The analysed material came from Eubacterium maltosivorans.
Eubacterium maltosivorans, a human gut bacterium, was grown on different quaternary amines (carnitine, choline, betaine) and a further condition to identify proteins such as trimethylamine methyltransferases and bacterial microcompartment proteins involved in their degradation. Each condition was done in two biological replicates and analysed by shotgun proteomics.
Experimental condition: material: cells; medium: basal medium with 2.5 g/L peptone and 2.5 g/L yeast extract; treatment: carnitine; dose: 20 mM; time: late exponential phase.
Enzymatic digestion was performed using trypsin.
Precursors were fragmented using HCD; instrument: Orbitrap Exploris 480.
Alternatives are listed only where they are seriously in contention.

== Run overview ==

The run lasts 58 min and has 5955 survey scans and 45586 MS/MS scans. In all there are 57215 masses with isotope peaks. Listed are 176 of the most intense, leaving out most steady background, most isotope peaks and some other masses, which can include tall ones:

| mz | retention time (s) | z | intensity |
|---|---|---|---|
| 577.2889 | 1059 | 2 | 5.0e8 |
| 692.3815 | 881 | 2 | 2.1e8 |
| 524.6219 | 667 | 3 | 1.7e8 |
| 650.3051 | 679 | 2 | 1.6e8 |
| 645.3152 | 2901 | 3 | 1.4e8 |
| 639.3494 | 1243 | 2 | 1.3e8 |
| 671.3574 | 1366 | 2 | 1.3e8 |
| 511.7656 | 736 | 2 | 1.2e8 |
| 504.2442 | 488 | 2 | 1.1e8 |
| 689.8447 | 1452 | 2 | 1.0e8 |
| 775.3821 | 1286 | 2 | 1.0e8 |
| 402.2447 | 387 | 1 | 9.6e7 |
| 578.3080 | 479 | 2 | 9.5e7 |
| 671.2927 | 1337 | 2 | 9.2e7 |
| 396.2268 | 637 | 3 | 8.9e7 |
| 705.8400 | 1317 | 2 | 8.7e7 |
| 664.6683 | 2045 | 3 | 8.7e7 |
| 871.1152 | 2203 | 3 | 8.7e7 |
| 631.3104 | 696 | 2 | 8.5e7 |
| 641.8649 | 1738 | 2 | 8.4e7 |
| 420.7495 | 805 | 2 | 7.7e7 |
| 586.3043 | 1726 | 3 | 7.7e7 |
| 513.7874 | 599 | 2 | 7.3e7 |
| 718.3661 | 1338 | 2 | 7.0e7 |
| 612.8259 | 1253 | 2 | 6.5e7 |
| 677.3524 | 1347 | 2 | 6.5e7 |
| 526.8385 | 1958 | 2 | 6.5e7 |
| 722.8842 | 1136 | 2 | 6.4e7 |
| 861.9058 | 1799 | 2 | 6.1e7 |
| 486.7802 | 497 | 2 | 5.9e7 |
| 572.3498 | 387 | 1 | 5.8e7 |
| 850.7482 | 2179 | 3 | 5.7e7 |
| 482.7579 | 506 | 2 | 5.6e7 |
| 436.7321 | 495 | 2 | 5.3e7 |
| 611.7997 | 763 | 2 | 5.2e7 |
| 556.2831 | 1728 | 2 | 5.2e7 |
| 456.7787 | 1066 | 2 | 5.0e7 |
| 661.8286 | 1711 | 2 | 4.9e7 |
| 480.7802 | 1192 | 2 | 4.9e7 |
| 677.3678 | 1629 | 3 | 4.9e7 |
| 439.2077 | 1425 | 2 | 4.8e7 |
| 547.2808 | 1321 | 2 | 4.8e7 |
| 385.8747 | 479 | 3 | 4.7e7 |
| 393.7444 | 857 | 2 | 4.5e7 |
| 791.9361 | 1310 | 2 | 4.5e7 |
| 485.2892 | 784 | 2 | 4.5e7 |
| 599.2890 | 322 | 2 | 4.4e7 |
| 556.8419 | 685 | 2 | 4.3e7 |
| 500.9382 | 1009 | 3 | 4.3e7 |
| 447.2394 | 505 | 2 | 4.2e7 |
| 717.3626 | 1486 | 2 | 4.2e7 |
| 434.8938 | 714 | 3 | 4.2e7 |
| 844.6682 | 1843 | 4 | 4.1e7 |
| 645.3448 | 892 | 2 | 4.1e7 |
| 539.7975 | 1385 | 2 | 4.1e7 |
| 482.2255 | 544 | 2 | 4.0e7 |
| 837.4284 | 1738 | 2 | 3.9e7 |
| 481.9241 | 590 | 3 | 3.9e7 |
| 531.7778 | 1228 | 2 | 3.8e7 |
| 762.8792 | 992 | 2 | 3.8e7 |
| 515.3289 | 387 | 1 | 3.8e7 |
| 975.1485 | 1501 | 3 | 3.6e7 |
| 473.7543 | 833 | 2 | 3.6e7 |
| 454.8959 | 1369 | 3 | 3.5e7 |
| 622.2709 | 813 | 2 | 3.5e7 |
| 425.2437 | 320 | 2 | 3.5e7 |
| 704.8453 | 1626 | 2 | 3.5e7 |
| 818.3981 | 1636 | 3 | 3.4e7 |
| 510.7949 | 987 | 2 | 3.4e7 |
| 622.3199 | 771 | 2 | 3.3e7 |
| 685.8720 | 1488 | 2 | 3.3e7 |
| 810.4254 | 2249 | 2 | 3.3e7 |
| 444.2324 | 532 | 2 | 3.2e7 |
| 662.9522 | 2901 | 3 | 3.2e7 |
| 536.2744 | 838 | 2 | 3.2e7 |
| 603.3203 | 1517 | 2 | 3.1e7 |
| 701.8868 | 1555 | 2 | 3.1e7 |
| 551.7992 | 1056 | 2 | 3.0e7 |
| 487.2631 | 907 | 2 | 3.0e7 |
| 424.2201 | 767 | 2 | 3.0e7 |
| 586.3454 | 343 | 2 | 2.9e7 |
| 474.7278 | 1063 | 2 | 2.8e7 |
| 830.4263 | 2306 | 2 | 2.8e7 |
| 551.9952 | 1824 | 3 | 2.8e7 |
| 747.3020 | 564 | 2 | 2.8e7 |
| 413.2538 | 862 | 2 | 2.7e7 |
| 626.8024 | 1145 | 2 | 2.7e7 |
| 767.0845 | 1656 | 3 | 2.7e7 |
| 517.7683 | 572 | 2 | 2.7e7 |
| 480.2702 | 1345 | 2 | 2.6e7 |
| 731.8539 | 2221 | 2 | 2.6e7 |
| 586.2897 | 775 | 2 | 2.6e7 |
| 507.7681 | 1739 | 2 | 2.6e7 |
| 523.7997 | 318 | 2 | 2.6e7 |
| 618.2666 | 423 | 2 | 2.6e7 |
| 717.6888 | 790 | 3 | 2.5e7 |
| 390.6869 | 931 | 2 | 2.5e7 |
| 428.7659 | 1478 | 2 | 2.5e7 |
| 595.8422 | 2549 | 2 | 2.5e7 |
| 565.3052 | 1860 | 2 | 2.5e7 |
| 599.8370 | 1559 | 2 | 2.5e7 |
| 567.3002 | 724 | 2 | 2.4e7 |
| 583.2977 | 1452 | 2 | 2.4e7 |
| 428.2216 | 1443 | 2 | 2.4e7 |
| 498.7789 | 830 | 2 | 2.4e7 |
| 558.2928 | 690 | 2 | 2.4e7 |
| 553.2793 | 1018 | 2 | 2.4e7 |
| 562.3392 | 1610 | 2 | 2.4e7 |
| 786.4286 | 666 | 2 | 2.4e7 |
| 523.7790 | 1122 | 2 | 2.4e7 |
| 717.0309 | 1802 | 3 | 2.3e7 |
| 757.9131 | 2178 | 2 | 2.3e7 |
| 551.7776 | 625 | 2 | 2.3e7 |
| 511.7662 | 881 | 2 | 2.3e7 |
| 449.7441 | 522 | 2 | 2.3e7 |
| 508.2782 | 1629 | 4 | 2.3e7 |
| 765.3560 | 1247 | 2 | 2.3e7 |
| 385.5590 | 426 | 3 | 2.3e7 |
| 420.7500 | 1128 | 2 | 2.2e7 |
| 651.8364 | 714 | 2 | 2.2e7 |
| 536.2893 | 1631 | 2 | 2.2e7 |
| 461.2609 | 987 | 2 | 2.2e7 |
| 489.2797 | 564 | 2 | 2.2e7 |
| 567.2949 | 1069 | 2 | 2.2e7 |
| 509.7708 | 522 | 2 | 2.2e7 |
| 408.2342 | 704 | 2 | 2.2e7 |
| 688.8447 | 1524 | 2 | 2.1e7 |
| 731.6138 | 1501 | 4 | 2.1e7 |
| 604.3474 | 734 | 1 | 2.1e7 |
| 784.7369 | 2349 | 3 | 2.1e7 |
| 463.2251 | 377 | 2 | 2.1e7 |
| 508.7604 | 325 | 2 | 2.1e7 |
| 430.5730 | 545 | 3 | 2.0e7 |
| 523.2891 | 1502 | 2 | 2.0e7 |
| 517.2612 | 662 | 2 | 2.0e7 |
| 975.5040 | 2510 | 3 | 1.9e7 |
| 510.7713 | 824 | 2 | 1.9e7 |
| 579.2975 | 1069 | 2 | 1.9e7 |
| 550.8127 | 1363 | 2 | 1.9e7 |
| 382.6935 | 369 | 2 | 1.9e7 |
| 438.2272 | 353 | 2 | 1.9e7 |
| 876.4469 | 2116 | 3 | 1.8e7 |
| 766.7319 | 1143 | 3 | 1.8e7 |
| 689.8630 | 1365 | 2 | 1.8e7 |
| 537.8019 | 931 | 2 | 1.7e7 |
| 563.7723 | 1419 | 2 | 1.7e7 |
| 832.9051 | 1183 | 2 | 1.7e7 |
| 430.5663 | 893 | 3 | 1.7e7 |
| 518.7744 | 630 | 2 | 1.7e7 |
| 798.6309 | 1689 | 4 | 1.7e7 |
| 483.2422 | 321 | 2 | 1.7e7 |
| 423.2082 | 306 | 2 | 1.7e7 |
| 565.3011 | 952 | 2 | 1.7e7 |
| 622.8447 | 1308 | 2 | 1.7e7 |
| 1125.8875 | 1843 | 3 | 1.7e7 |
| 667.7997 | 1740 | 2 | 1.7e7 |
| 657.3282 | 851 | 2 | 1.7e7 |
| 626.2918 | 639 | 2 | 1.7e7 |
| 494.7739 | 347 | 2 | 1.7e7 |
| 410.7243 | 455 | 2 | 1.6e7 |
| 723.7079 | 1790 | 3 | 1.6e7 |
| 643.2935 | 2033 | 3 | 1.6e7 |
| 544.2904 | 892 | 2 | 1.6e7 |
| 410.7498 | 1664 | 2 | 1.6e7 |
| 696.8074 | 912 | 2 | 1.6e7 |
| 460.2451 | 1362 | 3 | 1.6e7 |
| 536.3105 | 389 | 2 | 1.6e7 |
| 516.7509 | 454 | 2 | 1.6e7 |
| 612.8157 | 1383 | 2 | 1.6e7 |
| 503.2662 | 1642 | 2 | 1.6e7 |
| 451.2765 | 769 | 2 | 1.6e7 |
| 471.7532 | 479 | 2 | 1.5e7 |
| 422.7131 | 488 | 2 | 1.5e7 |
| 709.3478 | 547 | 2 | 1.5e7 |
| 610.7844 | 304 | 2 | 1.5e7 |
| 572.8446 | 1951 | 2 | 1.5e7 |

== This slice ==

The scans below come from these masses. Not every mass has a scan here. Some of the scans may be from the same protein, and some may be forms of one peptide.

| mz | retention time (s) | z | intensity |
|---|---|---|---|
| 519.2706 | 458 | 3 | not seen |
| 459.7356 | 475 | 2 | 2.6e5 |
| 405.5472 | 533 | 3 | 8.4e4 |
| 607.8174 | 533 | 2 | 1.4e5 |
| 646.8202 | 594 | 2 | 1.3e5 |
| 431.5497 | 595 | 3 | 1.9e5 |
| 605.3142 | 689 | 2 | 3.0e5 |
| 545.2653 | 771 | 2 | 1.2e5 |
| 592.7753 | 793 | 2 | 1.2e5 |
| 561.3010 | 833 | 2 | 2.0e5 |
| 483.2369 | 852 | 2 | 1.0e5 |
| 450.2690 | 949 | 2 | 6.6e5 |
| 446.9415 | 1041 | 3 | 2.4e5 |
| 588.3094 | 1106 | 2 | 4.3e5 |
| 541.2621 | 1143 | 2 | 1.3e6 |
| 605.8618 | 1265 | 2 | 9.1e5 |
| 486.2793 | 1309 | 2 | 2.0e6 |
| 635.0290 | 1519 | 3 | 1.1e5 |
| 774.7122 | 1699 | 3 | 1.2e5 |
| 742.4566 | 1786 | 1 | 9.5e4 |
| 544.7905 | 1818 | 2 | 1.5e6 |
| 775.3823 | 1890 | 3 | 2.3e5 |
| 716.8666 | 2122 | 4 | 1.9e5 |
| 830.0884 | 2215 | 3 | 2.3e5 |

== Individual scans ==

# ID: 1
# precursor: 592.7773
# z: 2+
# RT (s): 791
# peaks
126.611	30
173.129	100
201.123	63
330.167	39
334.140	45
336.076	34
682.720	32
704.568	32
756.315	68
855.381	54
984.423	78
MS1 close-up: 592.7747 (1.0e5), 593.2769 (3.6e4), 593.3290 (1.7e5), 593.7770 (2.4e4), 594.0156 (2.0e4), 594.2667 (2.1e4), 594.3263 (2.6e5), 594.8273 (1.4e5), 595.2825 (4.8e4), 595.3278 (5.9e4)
Explained peaks:
a2: 173.129
y8: 984.423
y6: 756.315
b2: 201.123
y7: 855.381
b3: 330.167
Sequence: SLEVYESDSR, probability 90%

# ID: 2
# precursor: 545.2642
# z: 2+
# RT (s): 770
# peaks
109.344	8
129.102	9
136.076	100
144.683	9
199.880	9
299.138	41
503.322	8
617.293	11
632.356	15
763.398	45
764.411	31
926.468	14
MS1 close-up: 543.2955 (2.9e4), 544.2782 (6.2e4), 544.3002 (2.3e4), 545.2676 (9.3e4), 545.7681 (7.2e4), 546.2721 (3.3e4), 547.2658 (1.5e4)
Explained peaks:
Y immonium: 136.076
y6: 763.398
a2: 299.138
y5: 632.356
y7: 926.468
y1-H2O: 129.102
y4: 503.322
Sequence: YYMEDKIK, probability 90%

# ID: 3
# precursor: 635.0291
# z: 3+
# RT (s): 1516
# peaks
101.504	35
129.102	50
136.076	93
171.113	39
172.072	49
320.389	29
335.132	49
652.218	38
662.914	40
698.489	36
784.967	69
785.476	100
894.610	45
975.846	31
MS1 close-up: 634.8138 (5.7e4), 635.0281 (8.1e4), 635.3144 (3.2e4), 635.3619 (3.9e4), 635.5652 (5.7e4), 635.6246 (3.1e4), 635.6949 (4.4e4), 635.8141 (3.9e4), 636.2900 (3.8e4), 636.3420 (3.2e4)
Explained peaks:
y14²⁺ M+1: 785.476
Y immonium: 136.076
y14²⁺: 784.967
y1-H2O: 129.102
b3: 335.132
b2: 172.072
y12²⁺: 662.914
int AV: 171.113
Sequence: NGYPFEIVKPDKAVVVK, probability 60%

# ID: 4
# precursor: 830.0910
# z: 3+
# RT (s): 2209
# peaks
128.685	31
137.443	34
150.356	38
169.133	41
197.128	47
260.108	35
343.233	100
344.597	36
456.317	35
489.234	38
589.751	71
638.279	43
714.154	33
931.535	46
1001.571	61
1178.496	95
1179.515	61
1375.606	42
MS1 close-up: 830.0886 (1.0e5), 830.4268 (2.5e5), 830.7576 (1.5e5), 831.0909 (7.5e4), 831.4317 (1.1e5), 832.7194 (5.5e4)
Explained peaks:
y3: 343.233
b9: 1178.496
b9²⁺: 589.751
y9: 1001.571
int PV: 197.128
b10²⁺: 638.279
int PV-CO: 169.133
int PYDI: 489.234
b2: 260.108
y4: 456.317
Sequence: MQFIHENYDPVLAVPYDIPVK, probability 90%

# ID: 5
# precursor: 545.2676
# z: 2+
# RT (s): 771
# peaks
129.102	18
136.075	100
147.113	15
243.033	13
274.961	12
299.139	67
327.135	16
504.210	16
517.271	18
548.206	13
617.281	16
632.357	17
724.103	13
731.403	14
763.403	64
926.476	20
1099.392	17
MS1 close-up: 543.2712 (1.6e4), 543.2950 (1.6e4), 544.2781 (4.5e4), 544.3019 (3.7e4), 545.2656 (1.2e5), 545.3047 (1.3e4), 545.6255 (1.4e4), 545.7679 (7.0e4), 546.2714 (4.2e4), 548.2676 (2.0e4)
Same precursor as scan 2 and at about the same time. Shared peaks include scan 2's y5, y6 and y7.
Explained peaks:
Y immonium: 136.075
a2: 299.139
y6: 763.403
y7: 926.476
y1-H2O: 129.102
y5: 632.357
b2: 327.135
int MEDK: 504.210
y1: 147.113
Sequence: YYMEDKIK, probability 99%

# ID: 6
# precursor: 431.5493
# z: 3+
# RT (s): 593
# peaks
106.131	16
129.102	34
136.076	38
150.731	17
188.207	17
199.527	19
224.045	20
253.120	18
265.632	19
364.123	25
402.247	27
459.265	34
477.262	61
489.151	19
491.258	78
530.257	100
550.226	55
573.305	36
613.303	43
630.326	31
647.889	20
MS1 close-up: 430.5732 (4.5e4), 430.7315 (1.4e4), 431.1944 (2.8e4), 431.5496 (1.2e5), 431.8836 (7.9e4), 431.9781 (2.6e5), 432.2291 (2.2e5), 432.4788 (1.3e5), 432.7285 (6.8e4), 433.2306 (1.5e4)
Explained peaks:
b5: 550.226
y7-NH3: 613.303
y6: 573.305
y5: 459.265
y7: 630.326
y4: 402.247
b3-H2O: 364.123
Sequence: EHDPALGNGGLGR, probability 90%

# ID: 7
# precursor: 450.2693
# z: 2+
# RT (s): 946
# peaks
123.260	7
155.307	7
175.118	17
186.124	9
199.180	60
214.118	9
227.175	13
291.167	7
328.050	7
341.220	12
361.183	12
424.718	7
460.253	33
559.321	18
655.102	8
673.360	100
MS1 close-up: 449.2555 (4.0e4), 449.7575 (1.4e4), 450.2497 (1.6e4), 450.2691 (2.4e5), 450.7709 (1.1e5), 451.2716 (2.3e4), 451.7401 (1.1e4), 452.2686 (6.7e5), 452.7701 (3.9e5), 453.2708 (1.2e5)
Explained peaks:
y6: 673.360
a2: 199.180
y4: 460.253
y5: 559.321
y1: 175.118
b2: 227.175
y3: 361.183
b3: 341.220
int NV: 214.118
int NV-CO: 186.124
Sequence: LINVVADR, probability 99%

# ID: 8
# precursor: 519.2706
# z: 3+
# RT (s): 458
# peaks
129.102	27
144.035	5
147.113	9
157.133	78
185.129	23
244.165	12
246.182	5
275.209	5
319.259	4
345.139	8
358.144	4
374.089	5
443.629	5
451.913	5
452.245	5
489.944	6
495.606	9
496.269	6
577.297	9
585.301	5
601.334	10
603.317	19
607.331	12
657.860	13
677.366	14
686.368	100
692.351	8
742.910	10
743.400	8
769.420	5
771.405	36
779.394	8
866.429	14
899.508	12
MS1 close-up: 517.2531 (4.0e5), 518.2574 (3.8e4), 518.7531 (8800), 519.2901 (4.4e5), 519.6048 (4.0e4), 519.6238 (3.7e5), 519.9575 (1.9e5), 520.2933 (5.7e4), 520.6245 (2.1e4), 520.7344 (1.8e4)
Explained peaks:
y1-H2O: 129.102
y8: 866.429
b5: 577.297
y1: 147.113
y7: 779.394
y6: 692.351
y2: 275.209
Sequence: KSDVFLSSSTNDKK, probability 90%

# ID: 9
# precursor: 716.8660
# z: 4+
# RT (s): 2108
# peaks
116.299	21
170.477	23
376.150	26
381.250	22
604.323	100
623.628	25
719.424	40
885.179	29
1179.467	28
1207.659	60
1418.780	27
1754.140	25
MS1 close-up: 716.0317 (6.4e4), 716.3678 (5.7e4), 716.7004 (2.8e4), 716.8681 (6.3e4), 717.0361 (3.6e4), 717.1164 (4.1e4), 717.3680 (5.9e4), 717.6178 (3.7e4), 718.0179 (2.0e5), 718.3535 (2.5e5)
Explained peaks:
y10²⁺: 604.323
y10: 1207.659
y6: 719.424
int YDP: 376.150
int PVLA: 381.250
Sequence: MQFIHENYDPVLAVPYDIPVKGYR, probability 60%

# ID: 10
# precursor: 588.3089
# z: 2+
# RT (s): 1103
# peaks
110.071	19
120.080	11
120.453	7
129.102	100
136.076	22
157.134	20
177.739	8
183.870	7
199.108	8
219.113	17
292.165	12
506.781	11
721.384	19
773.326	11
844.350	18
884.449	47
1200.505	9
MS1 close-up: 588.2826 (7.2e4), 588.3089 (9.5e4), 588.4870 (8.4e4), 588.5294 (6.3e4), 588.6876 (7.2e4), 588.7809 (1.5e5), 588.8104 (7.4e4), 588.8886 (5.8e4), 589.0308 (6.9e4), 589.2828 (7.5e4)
Explained peaks:
y1-H2O: 129.102
y7: 884.449
Y immonium: 136.076
y6: 721.384
b2: 292.165
F immonium: 120.080
y8²⁺: 506.781
Sequence: YKYGLFEQK, probability 90%

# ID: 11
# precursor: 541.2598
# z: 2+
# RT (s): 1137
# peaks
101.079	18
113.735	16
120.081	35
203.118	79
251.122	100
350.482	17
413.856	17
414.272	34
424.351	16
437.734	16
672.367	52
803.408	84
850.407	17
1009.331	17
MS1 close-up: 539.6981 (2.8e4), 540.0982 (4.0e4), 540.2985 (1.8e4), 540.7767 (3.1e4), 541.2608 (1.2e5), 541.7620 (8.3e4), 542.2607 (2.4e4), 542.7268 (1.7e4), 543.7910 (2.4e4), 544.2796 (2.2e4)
Explained peaks:
a2: 251.122
y8: 803.408
y7: 672.367
F immonium: 120.081
y4: 414.272
Sequence: FMMGSNPGLK, probability 90%

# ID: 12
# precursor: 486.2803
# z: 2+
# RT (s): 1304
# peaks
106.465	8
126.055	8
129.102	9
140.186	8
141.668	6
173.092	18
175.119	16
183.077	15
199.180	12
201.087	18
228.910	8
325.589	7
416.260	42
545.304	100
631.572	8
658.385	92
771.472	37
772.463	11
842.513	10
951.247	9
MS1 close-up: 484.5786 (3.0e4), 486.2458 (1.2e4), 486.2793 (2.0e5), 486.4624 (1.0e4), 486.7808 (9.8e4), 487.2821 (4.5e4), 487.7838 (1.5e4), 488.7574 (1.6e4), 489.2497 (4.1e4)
Explained peaks:
y4: 545.304
y5: 658.385
y3: 416.260
y6: 771.472
a2: 173.092
b2: 201.087
y1: 175.119
b2-H2O: 183.077
y7: 842.513
Sequence: EALLEQIR, probability 99%

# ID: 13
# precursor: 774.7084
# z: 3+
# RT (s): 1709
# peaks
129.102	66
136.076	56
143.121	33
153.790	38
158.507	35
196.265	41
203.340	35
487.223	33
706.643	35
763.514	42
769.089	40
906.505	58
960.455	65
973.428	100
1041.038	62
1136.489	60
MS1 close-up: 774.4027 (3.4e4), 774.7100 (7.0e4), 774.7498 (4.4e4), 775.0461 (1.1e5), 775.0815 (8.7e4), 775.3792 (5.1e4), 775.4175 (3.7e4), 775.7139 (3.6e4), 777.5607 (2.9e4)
Explained peaks:
y9: 973.428
y1-H2O: 129.102
b9: 960.455
y10: 1136.489
Y immonium: 136.076
y9²⁺: 487.223
Sequence: KSEAESISQILYPSDHGFEGK, probability 60%

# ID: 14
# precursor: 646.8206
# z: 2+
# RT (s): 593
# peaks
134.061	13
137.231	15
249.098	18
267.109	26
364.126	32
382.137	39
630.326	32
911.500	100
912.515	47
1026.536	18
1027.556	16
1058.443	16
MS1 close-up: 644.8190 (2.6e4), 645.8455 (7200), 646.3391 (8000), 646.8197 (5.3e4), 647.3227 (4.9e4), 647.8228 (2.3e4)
Explained peaks:
y10: 911.500
b3: 382.137
y7: 630.326
b3-H2O: 364.126
b2: 267.109
y11: 1026.536
b2-H2O: 249.098
Sequence: EHDPALGNGGLGR, probability 90%

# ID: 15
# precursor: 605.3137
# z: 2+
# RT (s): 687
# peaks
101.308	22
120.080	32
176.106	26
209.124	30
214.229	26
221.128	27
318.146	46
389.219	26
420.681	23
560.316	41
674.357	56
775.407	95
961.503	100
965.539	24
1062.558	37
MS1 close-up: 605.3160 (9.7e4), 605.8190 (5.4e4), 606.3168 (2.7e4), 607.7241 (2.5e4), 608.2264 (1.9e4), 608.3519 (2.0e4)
Explained peaks:
y9: 961.503
y7: 775.407
y6: 674.357
b3-H2O: 318.146
y5: 560.316
y10: 1062.558
F immonium: 120.080
a2: 221.128
Sequence: FTSVTNGVTQR, probability 99%

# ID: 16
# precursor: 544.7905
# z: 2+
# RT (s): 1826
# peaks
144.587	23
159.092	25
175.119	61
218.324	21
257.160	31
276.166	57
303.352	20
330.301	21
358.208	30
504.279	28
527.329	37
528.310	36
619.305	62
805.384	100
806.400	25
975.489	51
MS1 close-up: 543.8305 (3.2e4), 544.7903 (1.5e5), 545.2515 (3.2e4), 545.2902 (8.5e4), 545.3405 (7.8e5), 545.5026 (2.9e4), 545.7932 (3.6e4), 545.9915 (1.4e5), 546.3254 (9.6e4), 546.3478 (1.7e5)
Explained peaks:
y6: 805.384
y5: 619.305
y1: 175.119
y2: 276.166
y8: 975.489
y4: 504.279
W immonium: 159.092
Sequence: IGIWDIDTR, probability 99%

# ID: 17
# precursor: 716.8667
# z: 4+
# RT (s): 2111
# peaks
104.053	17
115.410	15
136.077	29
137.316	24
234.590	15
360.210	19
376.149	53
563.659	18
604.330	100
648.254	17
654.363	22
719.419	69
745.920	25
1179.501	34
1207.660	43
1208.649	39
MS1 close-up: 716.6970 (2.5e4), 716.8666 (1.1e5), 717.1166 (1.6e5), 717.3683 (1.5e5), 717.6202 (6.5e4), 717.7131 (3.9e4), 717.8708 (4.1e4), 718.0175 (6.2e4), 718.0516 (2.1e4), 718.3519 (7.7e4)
Explained peaks:
y10²⁺: 604.330
y6: 719.419
int YDP: 376.149
y10: 1207.660
Y immonium: 136.077
y13²⁺: 745.920
y6²⁺: 360.210
M immonium: 104.053
Sequence: MQFIHENYDPVLAVPYDIPVKGYR, probability 60%

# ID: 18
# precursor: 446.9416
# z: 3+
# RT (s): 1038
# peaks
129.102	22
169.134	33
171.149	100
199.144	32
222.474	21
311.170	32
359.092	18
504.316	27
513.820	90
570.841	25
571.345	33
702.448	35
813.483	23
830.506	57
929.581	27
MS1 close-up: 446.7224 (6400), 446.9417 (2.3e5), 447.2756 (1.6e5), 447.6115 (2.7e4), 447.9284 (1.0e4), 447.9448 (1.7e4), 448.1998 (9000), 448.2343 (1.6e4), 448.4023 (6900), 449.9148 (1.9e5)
Explained peaks:
a2: 171.149
y9²⁺: 513.820
y7: 830.506
y6: 702.448
y10²⁺ M+1: 571.345
int VNP: 311.170
b2: 199.144
y8: 929.581
y4: 504.316
y10²⁺: 570.841
y7-NH3: 813.483
y1-H2O: 129.102
Sequence: VVNPVQVVTQKK, probability 99%

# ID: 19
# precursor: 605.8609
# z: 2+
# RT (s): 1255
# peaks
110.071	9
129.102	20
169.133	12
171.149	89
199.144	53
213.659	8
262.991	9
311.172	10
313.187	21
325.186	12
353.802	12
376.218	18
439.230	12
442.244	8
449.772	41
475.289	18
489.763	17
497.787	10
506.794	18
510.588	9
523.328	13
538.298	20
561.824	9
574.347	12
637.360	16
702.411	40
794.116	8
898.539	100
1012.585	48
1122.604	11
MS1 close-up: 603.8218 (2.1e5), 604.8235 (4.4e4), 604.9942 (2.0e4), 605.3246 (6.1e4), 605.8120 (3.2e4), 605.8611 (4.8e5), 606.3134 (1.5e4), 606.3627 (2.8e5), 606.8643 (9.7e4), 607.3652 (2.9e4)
Compared with scan 18, the neutral mass is about 128.10 Da lighter. Recurring here: that scan's b2. Shifted by that mass, divided by the ion's charge: that scan's y4 to 376.218 (y3 here), y6 to 574.347 (y5 here), y7 to 702.411 (y6 here), y9²⁺ to 449.772 (y8²⁺ here), y10²⁺ to 506.794 (y9²⁺ here).
Explained peaks:
y8: 898.539
a2: 171.149
b2: 199.144
y9: 1012.585
y8²⁺: 449.772
y6: 702.411
b3: 313.187
y1-H2O: 129.102
y4: 475.289
y9²⁺: 506.794
y3: 376.218
b6: 637.360
y5: 574.347
int PVQ: 325.186
int NPVQ: 439.230
int VNP: 311.172
y9-H2O²⁺: 497.787
Sequence: VVNPVQVVTQK, probability 99%

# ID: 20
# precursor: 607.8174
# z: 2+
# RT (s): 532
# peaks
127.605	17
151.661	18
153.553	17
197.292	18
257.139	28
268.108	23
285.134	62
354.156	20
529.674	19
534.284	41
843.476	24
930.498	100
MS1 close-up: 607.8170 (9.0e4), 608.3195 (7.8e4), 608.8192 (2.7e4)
Explained peaks:
y9: 930.498
b2: 285.134
y10²⁺: 534.284
a2: 257.139
y8: 843.476
b3-H2O: 354.156
Sequence: FHSVTNGVTPR, probability 90%

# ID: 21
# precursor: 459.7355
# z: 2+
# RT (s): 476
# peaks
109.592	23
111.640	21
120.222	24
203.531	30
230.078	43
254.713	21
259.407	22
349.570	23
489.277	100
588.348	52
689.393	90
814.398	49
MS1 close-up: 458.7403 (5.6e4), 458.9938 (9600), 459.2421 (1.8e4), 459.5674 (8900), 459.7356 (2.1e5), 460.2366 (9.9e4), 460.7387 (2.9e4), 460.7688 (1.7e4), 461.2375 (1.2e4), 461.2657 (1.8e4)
Explained peaks:
y4: 489.277
y6: 689.393
y5: 588.348
b2: 230.078
Sequence: NDTVNSLR, probability 90%

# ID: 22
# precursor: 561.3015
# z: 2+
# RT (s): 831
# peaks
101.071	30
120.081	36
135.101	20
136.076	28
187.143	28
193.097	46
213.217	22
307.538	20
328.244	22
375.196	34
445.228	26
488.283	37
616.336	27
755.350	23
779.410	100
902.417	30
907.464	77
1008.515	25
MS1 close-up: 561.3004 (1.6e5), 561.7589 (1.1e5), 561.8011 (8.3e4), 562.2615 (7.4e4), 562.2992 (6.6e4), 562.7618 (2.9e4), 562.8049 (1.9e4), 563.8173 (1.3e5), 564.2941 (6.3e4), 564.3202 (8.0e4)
Explained peaks:
y6: 779.410
y7: 907.464
y4: 488.283
y3: 375.196
Q immonium: 101.071
Y immonium: 136.076
a2: 187.143
y5: 616.336
y7-H2O²⁺: 445.228
y8: 1008.515
Sequence: LTQYQLAER, probability 99%

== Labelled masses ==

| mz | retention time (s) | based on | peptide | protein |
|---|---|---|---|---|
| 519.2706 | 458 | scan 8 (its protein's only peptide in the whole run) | KSDVFLSSSTNDKK | MurR/RpiR family transcriptional regulator (A0A4P9CBS1) (rests on one peptide) |
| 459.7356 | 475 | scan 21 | NDTVNSLR | Alpha-1,4 glucan phosphorylase (A0A4P9C7E7) |
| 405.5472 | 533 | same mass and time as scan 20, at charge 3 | FHSVTNGVTPR | a variant or close relative of Alpha-1,4 glucan phosphorylase (A0A4P9C7E7) |
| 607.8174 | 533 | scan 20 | FHSVTNGVTPR | a variant or close relative of Alpha-1,4 glucan phosphorylase (A0A4P9C7E7) |
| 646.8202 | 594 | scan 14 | EHDPALGNGGLGR | Alpha-1,4 glucan phosphorylase (A0A4P9C7E7) |
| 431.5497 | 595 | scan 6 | EHDPALGNGGLGR | Alpha-1,4 glucan phosphorylase (A0A4P9C7E7) |
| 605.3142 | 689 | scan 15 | FTSVTNGVTQR | Alpha-1,4 glucan phosphorylase (A0A4P9C7E7) |
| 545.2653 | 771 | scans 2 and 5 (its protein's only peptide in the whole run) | YYMEDKIK | Phenylacetate--CoA ligase family protein (A0A4P9CCC1) (rests on one peptide) |
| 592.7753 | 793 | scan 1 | SLEVYESDSR | Alpha-1,4 glucan phosphorylase (A0A4P9C7E7) |
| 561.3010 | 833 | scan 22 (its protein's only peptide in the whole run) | LTQYQLAER | XRE family transcriptional regulator (A0A4P9C9G3) (rests on one peptide) |
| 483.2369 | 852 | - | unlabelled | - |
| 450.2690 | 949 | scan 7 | LINVVADR | Alpha-1,4 glucan phosphorylase (A0A4P9C7E7) |
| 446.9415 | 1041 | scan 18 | VVNPVQVVTQKK | carA |
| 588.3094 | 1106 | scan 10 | YKYGLFEQK | Alpha-1,4 glucan phosphorylase (A0A4P9C7E7) |
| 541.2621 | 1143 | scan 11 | FMMGSNPGLK | Alpha-1,4 glucan phosphorylase (A0A4P9C7E7) |
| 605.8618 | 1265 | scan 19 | VVNPVQVVTQK | carA |
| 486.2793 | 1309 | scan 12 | EALLEQIR | carA |
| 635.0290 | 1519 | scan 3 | NGYPFEIVKPDKAVVVK (uncertain) | Alpha-1,4 glucan phosphorylase (A0A4P9C7E7), if the peptide is right |
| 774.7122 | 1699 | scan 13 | KSEAESISQILYPSDHGFEGK (uncertain) | Alpha-1,4 glucan phosphorylase (A0A4P9C7E7), if the peptide is right |
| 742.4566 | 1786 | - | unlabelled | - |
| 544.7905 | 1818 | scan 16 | IGIWDIDTR | carA |
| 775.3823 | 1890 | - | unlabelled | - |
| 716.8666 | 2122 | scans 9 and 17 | MQFIHENYDPVLAVPYDIPVKGYR (uncertain) | Alpha-1,4 glucan phosphorylase (A0A4P9C7E7), if the peptide is right |
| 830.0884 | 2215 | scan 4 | MQFIHENYDPVLAVPYDIPVK | Alpha-1,4 glucan phosphorylase (A0A4P9C7E7) |

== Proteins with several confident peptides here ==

- Scans 1, 4, 6, 7, 10, 11, 14, 15, 20 and 21: 9 peptides of Alpha-1,4 glucan phosphorylase (CPZ25_008415, A0A4P9C7E7) or of its close relatives. Scans 3, 9, 13 and 17 may belong here too.
- Scans 12, 16, 18 and 19: 4 peptides of Carbamoyl phosphate synthase small chain (carA, A0A4P9C817). These scans cover residues 113-121, 147-154 and 158-169 of its 370 residues.